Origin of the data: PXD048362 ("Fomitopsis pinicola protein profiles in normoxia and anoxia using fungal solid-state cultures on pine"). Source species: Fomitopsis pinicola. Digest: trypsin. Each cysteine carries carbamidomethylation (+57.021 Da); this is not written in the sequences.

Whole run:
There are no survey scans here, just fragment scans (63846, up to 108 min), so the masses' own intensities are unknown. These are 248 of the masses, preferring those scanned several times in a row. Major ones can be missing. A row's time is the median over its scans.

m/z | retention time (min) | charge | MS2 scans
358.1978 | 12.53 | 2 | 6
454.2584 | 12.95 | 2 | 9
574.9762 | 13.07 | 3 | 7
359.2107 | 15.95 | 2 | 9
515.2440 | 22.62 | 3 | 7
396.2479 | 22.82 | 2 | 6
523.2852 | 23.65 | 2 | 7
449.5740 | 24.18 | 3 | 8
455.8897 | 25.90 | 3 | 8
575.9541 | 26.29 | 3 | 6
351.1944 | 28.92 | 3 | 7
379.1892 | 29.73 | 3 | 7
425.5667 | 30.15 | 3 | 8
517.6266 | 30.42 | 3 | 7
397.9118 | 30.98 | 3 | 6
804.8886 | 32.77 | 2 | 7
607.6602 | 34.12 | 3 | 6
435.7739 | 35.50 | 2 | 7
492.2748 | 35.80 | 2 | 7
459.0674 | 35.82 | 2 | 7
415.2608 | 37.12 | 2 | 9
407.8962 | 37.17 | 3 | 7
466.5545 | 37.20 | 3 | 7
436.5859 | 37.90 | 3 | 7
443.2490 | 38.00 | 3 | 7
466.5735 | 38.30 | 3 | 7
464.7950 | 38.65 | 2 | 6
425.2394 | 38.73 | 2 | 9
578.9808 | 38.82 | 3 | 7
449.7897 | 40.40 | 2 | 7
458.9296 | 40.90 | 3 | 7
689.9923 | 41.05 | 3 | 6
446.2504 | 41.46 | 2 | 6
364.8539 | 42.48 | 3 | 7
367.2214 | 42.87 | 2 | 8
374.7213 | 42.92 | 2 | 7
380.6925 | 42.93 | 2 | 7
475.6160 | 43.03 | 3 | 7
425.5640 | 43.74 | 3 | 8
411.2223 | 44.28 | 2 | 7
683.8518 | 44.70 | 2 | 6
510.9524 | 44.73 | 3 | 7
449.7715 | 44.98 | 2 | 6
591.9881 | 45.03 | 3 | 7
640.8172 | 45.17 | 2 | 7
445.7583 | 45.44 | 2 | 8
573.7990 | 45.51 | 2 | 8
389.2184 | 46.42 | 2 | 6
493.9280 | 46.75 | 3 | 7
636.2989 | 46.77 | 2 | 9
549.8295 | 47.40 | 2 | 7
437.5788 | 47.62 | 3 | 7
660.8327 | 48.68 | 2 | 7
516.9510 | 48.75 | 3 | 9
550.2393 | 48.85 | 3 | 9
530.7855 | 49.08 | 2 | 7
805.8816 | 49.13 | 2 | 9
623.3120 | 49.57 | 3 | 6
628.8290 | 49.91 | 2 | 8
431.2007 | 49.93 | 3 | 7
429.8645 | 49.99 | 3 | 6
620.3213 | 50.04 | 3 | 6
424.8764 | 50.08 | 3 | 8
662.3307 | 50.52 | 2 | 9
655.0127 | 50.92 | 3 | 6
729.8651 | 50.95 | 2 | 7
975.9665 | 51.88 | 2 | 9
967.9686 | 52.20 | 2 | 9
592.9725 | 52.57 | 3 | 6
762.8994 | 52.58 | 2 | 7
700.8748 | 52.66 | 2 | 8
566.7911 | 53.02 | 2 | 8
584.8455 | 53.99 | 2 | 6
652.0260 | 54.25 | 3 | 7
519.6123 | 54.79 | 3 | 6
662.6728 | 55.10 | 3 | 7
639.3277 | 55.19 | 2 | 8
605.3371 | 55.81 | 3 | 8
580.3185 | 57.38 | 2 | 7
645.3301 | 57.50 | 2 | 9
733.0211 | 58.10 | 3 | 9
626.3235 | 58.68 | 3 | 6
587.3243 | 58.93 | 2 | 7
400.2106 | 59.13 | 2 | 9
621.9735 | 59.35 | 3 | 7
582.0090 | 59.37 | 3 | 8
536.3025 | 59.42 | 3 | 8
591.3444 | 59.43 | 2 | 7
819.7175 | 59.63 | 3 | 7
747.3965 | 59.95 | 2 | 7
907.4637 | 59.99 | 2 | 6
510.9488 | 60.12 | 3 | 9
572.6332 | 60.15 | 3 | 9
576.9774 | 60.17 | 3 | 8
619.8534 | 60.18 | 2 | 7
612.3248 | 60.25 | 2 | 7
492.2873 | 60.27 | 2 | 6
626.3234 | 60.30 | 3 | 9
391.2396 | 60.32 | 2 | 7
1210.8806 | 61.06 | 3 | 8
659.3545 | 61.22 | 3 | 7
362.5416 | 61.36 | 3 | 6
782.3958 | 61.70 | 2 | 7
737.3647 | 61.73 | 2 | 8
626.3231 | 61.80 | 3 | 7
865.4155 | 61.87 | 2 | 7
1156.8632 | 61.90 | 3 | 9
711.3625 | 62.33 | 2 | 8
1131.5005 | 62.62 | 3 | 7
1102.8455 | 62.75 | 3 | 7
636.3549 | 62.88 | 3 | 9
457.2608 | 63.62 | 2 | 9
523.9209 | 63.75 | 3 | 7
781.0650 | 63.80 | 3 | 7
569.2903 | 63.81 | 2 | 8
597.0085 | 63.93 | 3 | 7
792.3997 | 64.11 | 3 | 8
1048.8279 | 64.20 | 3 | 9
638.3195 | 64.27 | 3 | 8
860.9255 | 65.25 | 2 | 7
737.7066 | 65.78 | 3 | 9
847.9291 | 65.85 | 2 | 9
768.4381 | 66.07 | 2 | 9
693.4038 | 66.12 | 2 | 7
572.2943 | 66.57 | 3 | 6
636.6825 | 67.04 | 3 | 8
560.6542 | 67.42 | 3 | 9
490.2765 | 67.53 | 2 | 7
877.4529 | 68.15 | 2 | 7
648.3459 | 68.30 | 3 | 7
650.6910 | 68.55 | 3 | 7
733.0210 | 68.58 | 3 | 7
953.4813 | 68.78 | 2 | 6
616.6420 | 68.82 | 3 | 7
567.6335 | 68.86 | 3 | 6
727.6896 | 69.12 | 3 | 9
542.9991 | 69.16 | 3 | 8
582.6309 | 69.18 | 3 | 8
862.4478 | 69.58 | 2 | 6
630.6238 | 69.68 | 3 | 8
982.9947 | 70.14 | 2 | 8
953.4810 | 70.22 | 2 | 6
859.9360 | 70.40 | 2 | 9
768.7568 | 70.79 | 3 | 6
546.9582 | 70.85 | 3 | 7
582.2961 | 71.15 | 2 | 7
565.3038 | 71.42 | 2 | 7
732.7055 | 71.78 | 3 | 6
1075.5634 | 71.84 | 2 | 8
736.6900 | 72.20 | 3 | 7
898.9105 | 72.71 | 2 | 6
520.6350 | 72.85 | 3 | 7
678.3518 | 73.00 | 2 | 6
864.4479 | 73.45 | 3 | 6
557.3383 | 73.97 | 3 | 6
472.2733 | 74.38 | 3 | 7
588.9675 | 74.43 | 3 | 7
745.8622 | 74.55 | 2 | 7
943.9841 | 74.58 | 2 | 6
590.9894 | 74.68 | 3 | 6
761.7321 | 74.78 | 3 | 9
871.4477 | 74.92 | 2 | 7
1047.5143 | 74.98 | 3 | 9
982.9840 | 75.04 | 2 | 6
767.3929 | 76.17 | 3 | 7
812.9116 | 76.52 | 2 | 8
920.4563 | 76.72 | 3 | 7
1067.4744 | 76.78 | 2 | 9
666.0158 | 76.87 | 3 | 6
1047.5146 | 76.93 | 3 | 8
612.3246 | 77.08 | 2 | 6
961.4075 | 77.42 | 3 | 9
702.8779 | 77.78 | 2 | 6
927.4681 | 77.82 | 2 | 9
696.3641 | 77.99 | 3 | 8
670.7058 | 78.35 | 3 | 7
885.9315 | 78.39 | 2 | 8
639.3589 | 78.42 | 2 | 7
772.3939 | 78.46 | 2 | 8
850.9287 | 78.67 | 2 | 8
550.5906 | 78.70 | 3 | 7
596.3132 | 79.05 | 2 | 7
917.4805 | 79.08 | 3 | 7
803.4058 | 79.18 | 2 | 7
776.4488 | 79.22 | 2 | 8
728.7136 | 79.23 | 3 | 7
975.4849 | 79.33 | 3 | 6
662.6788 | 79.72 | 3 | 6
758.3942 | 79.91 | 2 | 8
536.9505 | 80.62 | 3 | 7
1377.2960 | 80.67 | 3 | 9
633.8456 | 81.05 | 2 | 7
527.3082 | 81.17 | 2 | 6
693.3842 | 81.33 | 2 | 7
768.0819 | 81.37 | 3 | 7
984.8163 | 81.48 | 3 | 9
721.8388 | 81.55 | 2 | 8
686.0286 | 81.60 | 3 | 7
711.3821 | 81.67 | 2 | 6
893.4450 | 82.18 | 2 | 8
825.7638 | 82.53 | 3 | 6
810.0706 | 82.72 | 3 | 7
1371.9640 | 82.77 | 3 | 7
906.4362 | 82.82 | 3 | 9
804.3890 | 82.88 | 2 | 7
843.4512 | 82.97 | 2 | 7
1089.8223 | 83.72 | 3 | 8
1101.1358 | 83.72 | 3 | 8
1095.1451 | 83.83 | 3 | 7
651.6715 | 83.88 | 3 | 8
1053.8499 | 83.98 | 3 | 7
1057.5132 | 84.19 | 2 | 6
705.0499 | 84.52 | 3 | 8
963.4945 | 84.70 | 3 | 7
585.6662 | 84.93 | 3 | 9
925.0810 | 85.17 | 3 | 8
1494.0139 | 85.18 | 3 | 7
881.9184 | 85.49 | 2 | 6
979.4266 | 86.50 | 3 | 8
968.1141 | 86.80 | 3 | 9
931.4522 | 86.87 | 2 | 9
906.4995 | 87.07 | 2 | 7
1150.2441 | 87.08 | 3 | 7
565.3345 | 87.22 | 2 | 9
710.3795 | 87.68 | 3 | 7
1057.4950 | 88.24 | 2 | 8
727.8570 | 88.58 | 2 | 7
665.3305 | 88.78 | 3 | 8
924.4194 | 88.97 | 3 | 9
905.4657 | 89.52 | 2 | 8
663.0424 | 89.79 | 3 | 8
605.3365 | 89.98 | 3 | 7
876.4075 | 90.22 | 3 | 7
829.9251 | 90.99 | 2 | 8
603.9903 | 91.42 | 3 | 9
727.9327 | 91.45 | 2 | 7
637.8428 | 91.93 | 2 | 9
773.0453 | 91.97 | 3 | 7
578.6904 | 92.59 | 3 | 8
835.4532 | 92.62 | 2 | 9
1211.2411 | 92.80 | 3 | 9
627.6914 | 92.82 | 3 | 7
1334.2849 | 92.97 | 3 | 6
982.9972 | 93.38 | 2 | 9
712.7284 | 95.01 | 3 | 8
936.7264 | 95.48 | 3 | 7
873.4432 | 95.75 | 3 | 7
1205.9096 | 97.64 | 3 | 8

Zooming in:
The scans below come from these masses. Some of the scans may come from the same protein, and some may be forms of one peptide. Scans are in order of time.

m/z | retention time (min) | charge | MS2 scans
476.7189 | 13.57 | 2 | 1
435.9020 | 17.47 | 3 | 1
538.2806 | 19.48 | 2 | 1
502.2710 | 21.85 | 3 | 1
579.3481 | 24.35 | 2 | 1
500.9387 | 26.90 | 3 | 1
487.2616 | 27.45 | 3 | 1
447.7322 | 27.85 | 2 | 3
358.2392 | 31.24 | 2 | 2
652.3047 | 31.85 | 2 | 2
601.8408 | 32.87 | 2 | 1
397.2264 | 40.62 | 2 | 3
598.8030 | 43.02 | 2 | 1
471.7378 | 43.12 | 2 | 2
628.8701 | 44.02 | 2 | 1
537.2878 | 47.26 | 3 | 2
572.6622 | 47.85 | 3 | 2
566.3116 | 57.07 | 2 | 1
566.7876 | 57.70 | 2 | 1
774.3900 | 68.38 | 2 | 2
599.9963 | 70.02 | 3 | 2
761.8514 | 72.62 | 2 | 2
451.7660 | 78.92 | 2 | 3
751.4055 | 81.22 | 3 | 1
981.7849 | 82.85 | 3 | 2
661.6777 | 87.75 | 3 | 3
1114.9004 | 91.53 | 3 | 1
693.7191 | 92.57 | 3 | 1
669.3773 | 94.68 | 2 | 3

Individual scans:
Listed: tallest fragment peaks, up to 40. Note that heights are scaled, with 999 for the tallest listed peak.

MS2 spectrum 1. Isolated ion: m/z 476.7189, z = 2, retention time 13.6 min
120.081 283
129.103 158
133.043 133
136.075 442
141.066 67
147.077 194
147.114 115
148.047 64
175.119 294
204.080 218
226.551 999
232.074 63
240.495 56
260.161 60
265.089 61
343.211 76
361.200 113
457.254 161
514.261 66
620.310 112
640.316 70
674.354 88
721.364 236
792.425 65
Annotation:
y1 175.119
y3 343.211
y4 457.254
y5 620.310
y6 721.364
b2 232.074
a1 133.043
a2 204.080
immonium Y 136.075
Putative peptide: CATYNPAR
Probability: 99%

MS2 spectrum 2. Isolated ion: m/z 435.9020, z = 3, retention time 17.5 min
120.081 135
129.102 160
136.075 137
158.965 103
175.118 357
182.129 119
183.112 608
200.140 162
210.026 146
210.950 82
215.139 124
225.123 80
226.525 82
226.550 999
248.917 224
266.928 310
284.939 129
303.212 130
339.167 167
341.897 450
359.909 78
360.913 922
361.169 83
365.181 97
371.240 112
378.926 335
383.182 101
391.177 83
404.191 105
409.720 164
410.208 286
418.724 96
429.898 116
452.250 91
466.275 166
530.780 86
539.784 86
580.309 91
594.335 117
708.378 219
Annotation:
y1 175.118
y2 303.212
y3 466.275
y4 594.335
y5 708.378
y6++ 418.724
y8++ 539.784
y6-NH3++ 410.208
y8-H2O++ 530.780
b3-H2O 339.167
b4-H2O 452.250
b5-H2O 580.309
a2 200.140
parent-H2O+++ 429.898
immonium Y 136.075
Putative peptide: QVELQNQYKR
Probability: 99%

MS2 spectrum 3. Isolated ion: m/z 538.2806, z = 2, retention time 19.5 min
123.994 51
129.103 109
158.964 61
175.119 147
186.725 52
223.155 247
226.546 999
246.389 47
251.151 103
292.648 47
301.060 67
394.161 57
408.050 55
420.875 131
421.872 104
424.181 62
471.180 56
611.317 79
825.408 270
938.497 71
Annotation:
y1 175.119
y5 611.317
y7 825.408
y8 938.497
b2 251.151
a2 223.155
Putative peptide: HIVDSSVYR
Probability: 85%
Lower-ranked matches: HLVDSSVYR (15%)

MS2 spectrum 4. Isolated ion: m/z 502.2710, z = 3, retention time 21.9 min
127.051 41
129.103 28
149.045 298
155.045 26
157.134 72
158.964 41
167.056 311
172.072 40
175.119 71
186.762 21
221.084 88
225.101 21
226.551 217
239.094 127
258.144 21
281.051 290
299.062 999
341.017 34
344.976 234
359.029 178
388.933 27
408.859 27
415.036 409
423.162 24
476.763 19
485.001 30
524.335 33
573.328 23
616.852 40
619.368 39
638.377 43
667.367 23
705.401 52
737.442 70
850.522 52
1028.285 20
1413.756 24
Annotation:
y1 175.119
y4 524.335
y5 638.377
y6 737.442
y7 850.522
y10++ 573.328
y11++ 616.852
y12++ 667.367
b2 172.072
b2-NH3 155.045
Putative peptide: GNTSASHIVNHLVR
Probability: 90%

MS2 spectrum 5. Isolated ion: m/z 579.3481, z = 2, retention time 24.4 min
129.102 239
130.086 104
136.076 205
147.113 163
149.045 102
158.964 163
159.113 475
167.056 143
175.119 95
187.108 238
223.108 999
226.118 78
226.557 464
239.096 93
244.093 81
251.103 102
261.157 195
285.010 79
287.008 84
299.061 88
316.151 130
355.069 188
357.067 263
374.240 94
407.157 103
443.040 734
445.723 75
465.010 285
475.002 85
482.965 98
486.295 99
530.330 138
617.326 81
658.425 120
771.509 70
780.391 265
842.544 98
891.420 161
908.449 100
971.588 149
Annotation:
y1 147.113
y3 374.240
y5 530.330
y6 658.425
y7 771.509
y8 842.544
y9 971.588
y9++ 486.295
b2 187.108
b3 316.151
y1-H2O 129.102
y1-NH3 130.086
a2 159.113
Putative peptide: SVEALKGVQVK
Probability: 99%

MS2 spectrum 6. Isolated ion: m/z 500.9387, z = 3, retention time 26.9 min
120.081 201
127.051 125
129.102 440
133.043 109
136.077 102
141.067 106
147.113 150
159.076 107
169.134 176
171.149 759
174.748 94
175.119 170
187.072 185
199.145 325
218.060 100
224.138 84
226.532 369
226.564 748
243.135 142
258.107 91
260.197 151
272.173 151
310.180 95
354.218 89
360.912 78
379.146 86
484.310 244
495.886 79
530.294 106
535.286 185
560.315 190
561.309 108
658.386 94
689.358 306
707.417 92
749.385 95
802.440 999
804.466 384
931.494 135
Annotation:
y1 147.113
y6 689.358
y7 802.440
y8 931.494
y9++ 530.294
b2 187.072
b3 258.107
y1-H2O 129.102
a2 159.076
int. IKEL 484.310
Putative peptide: ADAAIKELQQQTGK
Probability: 99%

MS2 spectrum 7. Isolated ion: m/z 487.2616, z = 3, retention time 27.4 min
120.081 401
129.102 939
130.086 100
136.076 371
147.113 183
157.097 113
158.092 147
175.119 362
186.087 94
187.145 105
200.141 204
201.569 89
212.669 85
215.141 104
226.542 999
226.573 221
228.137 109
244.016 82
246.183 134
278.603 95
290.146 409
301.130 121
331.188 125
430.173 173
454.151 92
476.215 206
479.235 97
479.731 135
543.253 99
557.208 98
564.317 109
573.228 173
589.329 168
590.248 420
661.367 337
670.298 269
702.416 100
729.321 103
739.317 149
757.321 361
Annotation:
y1 175.119
y4 564.317
y5 661.367
y5++ 331.188
b2 301.130
b3 430.173
b4 543.253
y1-NH3 158.092
immonium F 120.081
immonium Y 136.076
Putative peptide: YHELQKPLFER
Probability: 99%

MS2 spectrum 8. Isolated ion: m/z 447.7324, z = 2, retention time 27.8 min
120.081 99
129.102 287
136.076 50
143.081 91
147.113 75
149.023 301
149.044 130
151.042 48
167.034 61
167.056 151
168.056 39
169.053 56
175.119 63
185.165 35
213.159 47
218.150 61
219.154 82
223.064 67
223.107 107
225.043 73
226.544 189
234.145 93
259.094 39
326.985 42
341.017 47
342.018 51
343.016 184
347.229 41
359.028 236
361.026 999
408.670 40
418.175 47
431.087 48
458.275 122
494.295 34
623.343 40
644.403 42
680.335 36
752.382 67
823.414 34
Annotation:
y1 147.113
y2 234.145
y3 347.229
y4 494.295
y5 623.343
y6 752.382
y7 823.414
b2 143.081
y1-H2O 129.102
immonium F 120.081
Putative peptide: AAEEFLSK
Probability: 90%

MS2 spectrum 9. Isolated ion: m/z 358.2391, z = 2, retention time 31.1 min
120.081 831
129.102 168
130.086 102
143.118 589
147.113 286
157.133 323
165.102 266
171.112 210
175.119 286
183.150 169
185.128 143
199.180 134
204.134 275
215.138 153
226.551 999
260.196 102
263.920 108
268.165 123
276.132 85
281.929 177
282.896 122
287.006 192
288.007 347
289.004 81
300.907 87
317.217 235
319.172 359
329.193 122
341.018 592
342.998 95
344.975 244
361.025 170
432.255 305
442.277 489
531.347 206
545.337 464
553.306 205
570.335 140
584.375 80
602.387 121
Annotation:
y1 147.113
y2 204.134
y3 317.217
y5 531.347
y6 602.387
b2 185.128
y1-H2O 129.102
y1-NH3 130.086
y6-H2O 584.375
b3-H2O 268.165
a2 157.133
Putative peptide: LATLIGK
Probability: 85%

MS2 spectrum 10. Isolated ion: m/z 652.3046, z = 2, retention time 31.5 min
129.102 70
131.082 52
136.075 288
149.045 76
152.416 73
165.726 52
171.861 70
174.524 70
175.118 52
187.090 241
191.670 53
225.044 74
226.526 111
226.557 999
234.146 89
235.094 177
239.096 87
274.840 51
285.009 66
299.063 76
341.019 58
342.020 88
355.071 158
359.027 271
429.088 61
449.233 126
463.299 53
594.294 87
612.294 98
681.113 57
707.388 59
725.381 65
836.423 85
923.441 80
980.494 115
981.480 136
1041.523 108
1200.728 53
Annotation:
y2 234.146
y4 449.233
y5 612.294
y6 725.381
y9 1041.523
y1-H2O 129.102
y5-H2O 594.294
y8-NH3 923.441
a2 235.094
immonium Y 136.075
Putative peptide: MMTNTLYSQSK
Probability: 99%

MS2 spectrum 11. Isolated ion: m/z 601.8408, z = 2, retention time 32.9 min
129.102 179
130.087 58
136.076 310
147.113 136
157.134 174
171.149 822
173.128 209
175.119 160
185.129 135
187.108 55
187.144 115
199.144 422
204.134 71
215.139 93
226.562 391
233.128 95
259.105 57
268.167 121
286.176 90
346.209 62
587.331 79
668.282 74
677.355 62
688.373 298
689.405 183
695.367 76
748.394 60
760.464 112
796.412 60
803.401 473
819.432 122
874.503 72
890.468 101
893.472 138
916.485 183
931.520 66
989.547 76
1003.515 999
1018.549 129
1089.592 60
Annotation:
y1 147.113
y8 760.464
y9 874.503
y10 931.520
y11 1018.549
y12 1089.592
b2 185.129
y1-H2O 129.102
y1-NH3 130.087
a2 157.134
Putative peptide: LASGNAGSALTIK
Probability: 90%
Likely co-fragmented peptide: VVSIDTNAVQR [z=2] - y1 175.119, b2 199.144, b3 286.176, y5 587.331, y6 688.373, y7 803.401, y8 916.485, y9 1003.515

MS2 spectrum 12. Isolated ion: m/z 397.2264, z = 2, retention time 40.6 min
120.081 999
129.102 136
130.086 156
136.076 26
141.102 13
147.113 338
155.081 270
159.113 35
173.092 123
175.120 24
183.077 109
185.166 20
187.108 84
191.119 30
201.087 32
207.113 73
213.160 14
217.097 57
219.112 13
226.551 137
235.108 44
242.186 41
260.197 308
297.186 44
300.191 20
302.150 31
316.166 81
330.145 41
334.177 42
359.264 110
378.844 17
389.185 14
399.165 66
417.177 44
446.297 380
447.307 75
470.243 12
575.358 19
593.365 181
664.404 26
Annotation:
y1 147.113
y2 260.197
y3 359.264
y4 446.297
y5 593.365
y5++ 297.186
y6 664.404
b2 201.087
y1-H2O 129.102
y1-NH3 130.086
y2-H2O 242.186
y5-H2O 575.358
b2-H2O 183.077
b3-H2O 330.145
b4-H2O 417.177
a2 173.092
int. SV-CO 159.113
int. VL-CO 185.166
int. SV 187.108
int. AF-CO 191.119
int. FS-CO 207.113
int. VL 213.160
int. FS-H2O 217.097
int. AF 219.112
int. FS 235.108
int. SVL 300.191
int. FSV-H2O 316.166
int. FSV 334.177
immonium F 120.081
Putative peptide: EAFSVLK
Probability: 99%

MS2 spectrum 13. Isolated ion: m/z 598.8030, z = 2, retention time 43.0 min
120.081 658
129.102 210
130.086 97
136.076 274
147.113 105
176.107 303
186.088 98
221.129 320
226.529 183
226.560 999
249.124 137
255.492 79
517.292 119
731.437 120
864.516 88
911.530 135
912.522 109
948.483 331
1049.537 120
Annotation:
y1 147.113
y5 517.292
y7 731.437
y9 948.483
y10 1049.537
b2 249.124
y1-H2O 129.102
y1-NH3 130.086
a2 221.129
immonium F 120.081
Putative peptide: FTGCTLGEAIK
Probability: 99%

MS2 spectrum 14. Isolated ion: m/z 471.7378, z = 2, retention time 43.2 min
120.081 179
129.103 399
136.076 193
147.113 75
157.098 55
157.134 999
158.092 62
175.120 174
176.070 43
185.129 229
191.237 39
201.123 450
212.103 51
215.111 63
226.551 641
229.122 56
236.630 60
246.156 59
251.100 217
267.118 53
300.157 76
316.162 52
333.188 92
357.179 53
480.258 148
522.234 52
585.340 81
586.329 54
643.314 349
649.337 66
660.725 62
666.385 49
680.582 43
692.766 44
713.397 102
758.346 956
Annotation:
y1 175.120
y3 333.188
y4 480.258
y5 643.314
y6 758.346
b2 185.129
b3 300.157
y1-NH3 158.092
y2-NH3 215.111
y3-NH3 316.162
a2 157.134
immonium F 120.081
immonium Y 136.076
Putative peptide: AIDYFTGR
Probability: 99%

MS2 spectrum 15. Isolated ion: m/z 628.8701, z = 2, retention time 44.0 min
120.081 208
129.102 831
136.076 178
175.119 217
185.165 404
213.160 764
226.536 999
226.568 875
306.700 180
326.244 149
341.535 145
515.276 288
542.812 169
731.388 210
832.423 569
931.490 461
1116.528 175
Annotation:
y1 175.119
y8 731.388
y9 832.423
y10 931.490
b2 213.160
b3 326.244
a2 185.165
Putative peptide: VIIVTGGNTGIGR
Probability: 90%

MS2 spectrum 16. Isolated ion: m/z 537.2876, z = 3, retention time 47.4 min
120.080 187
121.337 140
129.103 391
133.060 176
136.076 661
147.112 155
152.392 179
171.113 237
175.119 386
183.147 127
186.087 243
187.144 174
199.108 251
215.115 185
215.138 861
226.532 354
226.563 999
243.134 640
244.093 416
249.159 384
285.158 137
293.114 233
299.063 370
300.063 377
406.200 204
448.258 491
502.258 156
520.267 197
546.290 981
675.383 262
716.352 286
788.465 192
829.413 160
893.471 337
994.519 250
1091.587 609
Annotation:
y1 147.112
y4 448.258
y8 893.471
y9 994.519
y10 1091.587
y10++ 546.290
b2 243.134
b3 406.200
y1-H2O 129.103
a2 215.138
int. PT-CO 171.113
int. PT 199.108
int. EY 293.114
immonium F 120.080
immonium Y 136.076
Putative peptide: LEYLPTTDTKPGFK
Probability: 99%

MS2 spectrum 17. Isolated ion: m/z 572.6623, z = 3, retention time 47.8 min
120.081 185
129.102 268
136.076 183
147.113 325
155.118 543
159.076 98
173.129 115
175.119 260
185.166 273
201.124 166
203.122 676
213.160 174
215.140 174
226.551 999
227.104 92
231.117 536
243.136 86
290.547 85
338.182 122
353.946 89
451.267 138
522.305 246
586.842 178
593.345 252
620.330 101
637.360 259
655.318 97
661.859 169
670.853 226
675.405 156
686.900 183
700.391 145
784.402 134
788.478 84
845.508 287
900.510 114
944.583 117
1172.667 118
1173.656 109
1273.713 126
Annotation:
y1 147.113
y6 675.405
y7 788.478
y8 845.508
y9 944.583
y12 1172.667
y12++ 586.842
y13 1273.713
y13++ 637.360
y14++ 686.900
b2 231.117
y1-H2O 129.102
a2 203.122
Putative peptide: VMIVTGGNVGIGKETIK
Probability: 99%

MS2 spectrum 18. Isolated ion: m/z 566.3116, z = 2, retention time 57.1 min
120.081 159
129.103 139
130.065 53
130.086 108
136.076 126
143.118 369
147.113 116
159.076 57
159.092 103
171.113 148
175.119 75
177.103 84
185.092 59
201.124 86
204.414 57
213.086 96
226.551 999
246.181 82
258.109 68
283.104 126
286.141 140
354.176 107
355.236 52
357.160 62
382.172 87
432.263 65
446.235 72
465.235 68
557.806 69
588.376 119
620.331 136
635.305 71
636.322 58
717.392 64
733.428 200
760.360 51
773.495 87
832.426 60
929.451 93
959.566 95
Annotation:
y1 147.113
y2 246.181
y3 432.263
y6 733.428
y1-H2O 129.103
y1-NH3 130.086
b3-NH3 283.104
b4-NH3 382.172
parent-NH3++ 557.806
immonium W 159.092
Putative peptide: QGNVLSTWVK
Probability: 99%

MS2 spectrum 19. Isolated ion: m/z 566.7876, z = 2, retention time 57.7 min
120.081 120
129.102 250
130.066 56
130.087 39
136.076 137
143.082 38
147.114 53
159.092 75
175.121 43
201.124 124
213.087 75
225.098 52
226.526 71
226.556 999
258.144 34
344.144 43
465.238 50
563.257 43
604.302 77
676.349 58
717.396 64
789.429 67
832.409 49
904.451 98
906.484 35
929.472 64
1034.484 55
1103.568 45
Annotation:
y1 175.121
y4 563.257
y5 676.349
y6 789.429
y7 904.451
b3 344.144
a2 201.124
Putative peptide: VEDLLEQMR
Probability: 99%

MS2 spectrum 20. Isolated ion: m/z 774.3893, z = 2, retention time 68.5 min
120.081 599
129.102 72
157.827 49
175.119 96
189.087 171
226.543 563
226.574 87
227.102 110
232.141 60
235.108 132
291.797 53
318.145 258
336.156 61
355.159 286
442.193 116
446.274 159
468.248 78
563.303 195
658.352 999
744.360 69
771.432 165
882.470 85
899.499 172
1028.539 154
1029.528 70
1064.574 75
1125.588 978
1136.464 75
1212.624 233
Annotation:
y1 175.119
y2 232.141
y4 446.274
y6 658.352
y7 771.432
y8 899.499
y9 1028.539
y10 1125.588
y10++ 563.303
y11 1212.624
b2 189.087
b3 336.156
y8-NH3 882.470
b3-H2O 318.145
int. PE 227.102
int. FS 235.108
int. PEQ 355.159
int. SPEQ 442.193
int. PEQI 468.248
immonium F 120.081
Putative peptide: STFSPEQIPDLTGR
Probability: 99%

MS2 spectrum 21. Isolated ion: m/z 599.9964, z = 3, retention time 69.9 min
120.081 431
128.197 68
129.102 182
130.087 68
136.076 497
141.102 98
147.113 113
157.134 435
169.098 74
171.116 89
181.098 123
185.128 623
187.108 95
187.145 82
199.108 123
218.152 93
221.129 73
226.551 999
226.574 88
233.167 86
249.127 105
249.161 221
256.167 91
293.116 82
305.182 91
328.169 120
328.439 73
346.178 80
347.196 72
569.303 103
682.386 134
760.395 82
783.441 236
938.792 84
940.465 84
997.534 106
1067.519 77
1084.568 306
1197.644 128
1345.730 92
Annotation:
y1 147.113
y2 218.152
y5 569.303
y6 682.386
y7 783.441
y9 997.534
y10 1084.568
y11 1197.644
b2 185.128
b3 256.167
y1-H2O 129.102
y1-NH3 130.087
y10-NH3 1067.519
a2 157.134
int. AP-CO 141.102
int. AP 169.098
int. PT-H2O 181.098
int. PT 199.108
int. PTF-H2O 328.169
int. PTF 346.178
immonium F 120.081
Putative peptide: LAAPTFISDVTIDHVAK
Probability: 99%

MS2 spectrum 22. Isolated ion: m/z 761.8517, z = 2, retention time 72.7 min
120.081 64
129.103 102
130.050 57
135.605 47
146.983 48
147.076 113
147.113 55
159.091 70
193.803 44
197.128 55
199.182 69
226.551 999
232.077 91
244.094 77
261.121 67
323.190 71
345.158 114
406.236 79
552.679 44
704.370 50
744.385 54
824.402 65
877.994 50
Annotation:
y1 147.076
y2 261.121
b2 232.077
b3 345.158
y1-NH3 130.050
y2-NH3 244.094
immonium W 159.091
Putative peptide: CALWQSISSQTNQ
Probability: 90%

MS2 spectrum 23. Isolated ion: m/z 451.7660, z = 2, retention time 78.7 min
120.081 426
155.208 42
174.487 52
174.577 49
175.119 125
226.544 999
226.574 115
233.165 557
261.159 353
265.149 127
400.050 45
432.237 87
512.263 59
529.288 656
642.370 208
Annotation:
y1 175.119
y3 432.237
y4 529.288
y4++ 265.149
y5 642.370
b2 261.159
y4-NH3 512.263
a2 233.165
immonium F 120.081
Putative peptide: FLIPWAR
Probability: 95%

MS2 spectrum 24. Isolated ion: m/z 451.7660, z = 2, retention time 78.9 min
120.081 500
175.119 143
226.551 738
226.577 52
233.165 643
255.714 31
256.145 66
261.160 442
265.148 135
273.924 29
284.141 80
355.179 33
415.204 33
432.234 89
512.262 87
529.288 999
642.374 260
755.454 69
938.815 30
The same precursor as scan 23 and at about the same time. Recurring here: scan 23's b2, y1, y3, y4, y4++ and y5.
Annotation:
y1 175.119
y3 432.234
y4 529.288
y4++ 265.148
y5 642.374
y6 755.454
b2 261.160
y3-NH3 415.204
y4-NH3 512.262
a2 233.165
int. PW-CO 256.145
int. PW 284.141
int. PWA 355.179
immonium F 120.081
Putative peptide: FLIPWAR
Probability: 99%

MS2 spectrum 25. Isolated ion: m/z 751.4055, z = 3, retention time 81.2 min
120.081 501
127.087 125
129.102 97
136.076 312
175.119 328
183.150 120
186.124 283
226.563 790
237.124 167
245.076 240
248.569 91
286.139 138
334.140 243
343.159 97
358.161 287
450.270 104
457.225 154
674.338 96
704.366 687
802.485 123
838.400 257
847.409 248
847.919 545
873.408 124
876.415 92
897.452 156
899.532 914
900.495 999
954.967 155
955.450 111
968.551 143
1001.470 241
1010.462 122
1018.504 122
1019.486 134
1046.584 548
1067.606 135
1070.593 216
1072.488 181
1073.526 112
Annotation:
y1 175.119
y7 838.400
y8 1001.470
y9 1072.488
b9 968.551
b10 1067.606
b2-NH3++ 127.087
immonium Y 136.076
Putative peptide: LRSIEQALGVLAYGQSEYVR
Probability: 85%

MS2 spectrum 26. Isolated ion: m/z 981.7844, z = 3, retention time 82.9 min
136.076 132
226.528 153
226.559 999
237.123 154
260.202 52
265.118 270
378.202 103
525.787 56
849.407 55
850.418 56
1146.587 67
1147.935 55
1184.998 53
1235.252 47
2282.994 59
Annotation:
y2 260.202
y10 1146.587
y15++ 849.407
b2 265.118
b3 378.202
a2 237.123
immonium Y 136.076
Putative peptide: TYLYQEEVGYTGDFMYDHAIGTEIK
Probability: 60%

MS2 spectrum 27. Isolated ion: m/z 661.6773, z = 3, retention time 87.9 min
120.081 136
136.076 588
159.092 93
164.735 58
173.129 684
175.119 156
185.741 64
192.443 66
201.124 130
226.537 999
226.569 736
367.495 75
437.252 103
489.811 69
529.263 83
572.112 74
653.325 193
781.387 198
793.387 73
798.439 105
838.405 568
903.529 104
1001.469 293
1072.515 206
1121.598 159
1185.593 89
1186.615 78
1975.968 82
Against scan 25, the neutral mass is about 269.18 Da lighter. Recurring here: that scan's y1, y7 and y8. Moved by the same mass: scan 25's b10 to 798.439 (b8 here).
Annotation:
y1 175.119
y3 437.252
y5 653.325
y6 781.387
y7 838.405
y8 1001.469
y9 1072.515
y10 1185.593
b2 201.124
b5 529.263
b8 798.439
a2 173.129
immonium Y 136.076
Putative peptide: SIEQALGVLAYGQSEYVR
Probability: 99%

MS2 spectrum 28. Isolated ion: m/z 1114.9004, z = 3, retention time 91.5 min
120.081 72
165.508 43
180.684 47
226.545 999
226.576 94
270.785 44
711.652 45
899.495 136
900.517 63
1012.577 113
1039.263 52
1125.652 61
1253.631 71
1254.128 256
Annotation:
y8 899.495
y9 1012.577
y10 1125.652
y23++ 1253.631
immonium F 120.081
Putative peptide: FYNSVLLPTNVVDTDDTEGHILPENISIAR
Probability: 60%

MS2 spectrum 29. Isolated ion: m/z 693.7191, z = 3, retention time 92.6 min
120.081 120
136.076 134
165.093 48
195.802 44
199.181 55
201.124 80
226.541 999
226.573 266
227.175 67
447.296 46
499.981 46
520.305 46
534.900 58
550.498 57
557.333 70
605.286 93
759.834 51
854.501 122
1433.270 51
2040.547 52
Annotation:
y5 557.333
y8 854.501
b2 227.175
y2-NH3 201.124
a2 199.181
Putative peptide: IITAAPEIEGVMPSIPELAK
Probability: 60%

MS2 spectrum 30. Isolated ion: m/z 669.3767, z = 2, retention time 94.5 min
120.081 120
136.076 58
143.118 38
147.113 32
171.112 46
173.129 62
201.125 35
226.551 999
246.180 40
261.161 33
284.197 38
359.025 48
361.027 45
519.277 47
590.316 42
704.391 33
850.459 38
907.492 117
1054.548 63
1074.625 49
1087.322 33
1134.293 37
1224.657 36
Annotation:
y1 147.113
y2 246.180
y5 519.277
y6 590.316
y8 850.459
y9 907.492
y10 1054.548
y12 1224.657
b2 171.112
b3 284.197
a2 143.118
immonium F 120.081
Putative peptide: LGLFGFLAGSEVK
Probability: 99%

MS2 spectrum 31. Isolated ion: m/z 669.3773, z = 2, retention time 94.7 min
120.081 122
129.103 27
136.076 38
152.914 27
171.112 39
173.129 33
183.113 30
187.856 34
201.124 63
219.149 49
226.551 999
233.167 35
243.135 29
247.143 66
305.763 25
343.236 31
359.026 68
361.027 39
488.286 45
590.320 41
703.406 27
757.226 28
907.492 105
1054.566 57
Same precursor as scan 30 and at about the same time. The peaks in common include scan 30's b2, y6, y9 and y10.
Annotation:
y6 590.320
y7 703.406
y9 907.492
y10 1054.566
b2 171.112
b5 488.286
y1-H2O 129.103
immonium F 120.081
Putative peptide: LGLFGFLAGSEVK
Probability: 99%

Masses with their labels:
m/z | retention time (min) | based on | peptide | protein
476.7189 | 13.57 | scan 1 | CATYNPAR | Amidohydrolase-related domain-containing protein (S8FDT7)
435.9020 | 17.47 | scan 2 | QVELQNQYKR | Nucleosome assembly protein (S8F241)
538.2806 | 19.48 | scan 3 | HIVDSSVYR | SUN domain-containing protein (S8EMY1)
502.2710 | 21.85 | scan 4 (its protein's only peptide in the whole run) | GNTSASHIVNHLVR | Upf1 domain-containing protein (A0A165QYA4) (rests on one peptide)
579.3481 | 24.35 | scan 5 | SVEALKGVQVK | Nucleosome assembly protein (S8F241)
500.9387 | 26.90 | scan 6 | ADAAIKELQQQTGK | NAD-binding protein (S8FDM6)
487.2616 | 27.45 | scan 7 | YHELQKPLFER | Nucleosome assembly protein (S8F241)
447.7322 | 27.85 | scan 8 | AAEEFLSK | NAD-binding protein (S8FDM6)
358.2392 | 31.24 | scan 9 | LATLIGK | Nucleosome assembly protein (S8F241)
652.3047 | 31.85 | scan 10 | MMTNTLYSQSK | NAD-binding protein (S8FDM6)
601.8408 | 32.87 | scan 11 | LASGNAGSALTIK | SUN domain-containing protein (S8EMY1)
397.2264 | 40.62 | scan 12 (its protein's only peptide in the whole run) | EAFSVLK | Acetohydroxy-acid reductoisomerase (A0A165T2U1) (rests on one peptide)
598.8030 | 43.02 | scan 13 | FTGCTLGEAIK | Amidohydrolase-related domain-containing protein (S8FDT7)
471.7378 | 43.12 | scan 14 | AIDYFTGR | Nucleosome assembly protein (S8F241)
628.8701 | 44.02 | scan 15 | VIIVTGGNTGIGR | a variant or close relative of NAD-binding protein (S8FDM6)
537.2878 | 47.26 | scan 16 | LEYLPTTDTKPGFK | Nucleosome assembly protein (S8F241)
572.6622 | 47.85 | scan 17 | VMIVTGGNVGIGKETIK | NAD-binding protein (S8FDM6)
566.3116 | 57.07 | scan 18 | QGNVLSTWVK | Amidohydrolase-related domain-containing protein (S8FDT7)
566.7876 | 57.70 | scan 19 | VEDLLEQMR | ATP-dependent DNA helicase II subunit 1 (S8F6H4)
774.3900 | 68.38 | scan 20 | STFSPEQIPDLTGR | NAD-binding protein (S8FDM6)
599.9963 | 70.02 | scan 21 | LAAPTFISDVTIDHVAK | SUN domain-containing protein (S8EMY1)
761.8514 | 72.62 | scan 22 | CALWQSISSQTNQ | Carboxylic ester hydrolase (S8FB37)
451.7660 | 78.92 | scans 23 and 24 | FLIPWAR | NAD-binding protein (S8FDM6)
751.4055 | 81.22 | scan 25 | LRSIEQALGVLAYGQSEYVR | Argonaute-like protein (A0A165MJH5)
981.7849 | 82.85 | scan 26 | TYLYQEEVGYTGDFMYDHAIGTEIK (uncertain) | Nucleosome assembly protein (S8F241), if the peptide is right
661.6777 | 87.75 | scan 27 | SIEQALGVLAYGQSEYVR | Argonaute-like protein (A0A165MJH5)
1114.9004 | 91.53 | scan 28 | FYNSVLLPTNVVDTDDTEGHILPENISIAR (uncertain) | ATP-dependent DNA helicase II subunit 1 (S8F6H4), if the peptide is right
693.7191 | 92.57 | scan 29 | IITAAPEIEGVMPSIPELAK (uncertain) | Amidohydrolase-related domain-containing protein (S8FDT7), if the peptide is right
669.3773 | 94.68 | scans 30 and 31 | LGLFGFLAGSEVK | Carboxylic ester hydrolase (S8FB37)

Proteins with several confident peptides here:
- Scans 1, 13 and 18: 3 peptides of Amidohydrolase-related domain-containing protein (FOMPIDRAFT_88546, S8FDT7, Fomitopsis schrenkii). These scans cover residues 440-458 and 483-492 of its 500 residues. Scan 29 may belong here too.
- Scans 2, 5, 7, 9, 14 and 16: 6 peptides of Nucleosome assembly protein (FOMPIDRAFT_1025608, S8F241, Fomitopsis schrenkii). These scans cover residues 64-70, 85-105, 114-124, 202-215 and 340-347 of its 412 residues. Scan 26 may belong here too.
- Scans 3, 11 and 21: 3 peptides of SUN domain-containing protein (FOMPIDRAFT_1138713, S8EMY1, Fomitopsis schrenkii). These scans cover residues 683-695, 708-716 and 799-815 of its 960 residues.
- Scans 6, 8, 10, 15, 17, 20, 23 and 24: 7 peptides of NAD-binding protein (FOMPIDRAFT_75701, S8FDM6, Fomitopsis schrenkii) or of its close relatives.
- Scans 22, 30 and 31: 2 peptides of Carboxylic ester hydrolase (FOMPIDRAFT_1032719, S8FB37, Fomitopsis schrenkii). These scans cover residues 182-194 and 532-544 of its 544 residues.
- Scans 25 and 27: 2 peptides of Argonaute-like protein (DAEQUDRAFT_731064, A0A165MJH5, Daedalea quercina). These scans cover residues 411-430 of its 911 residues.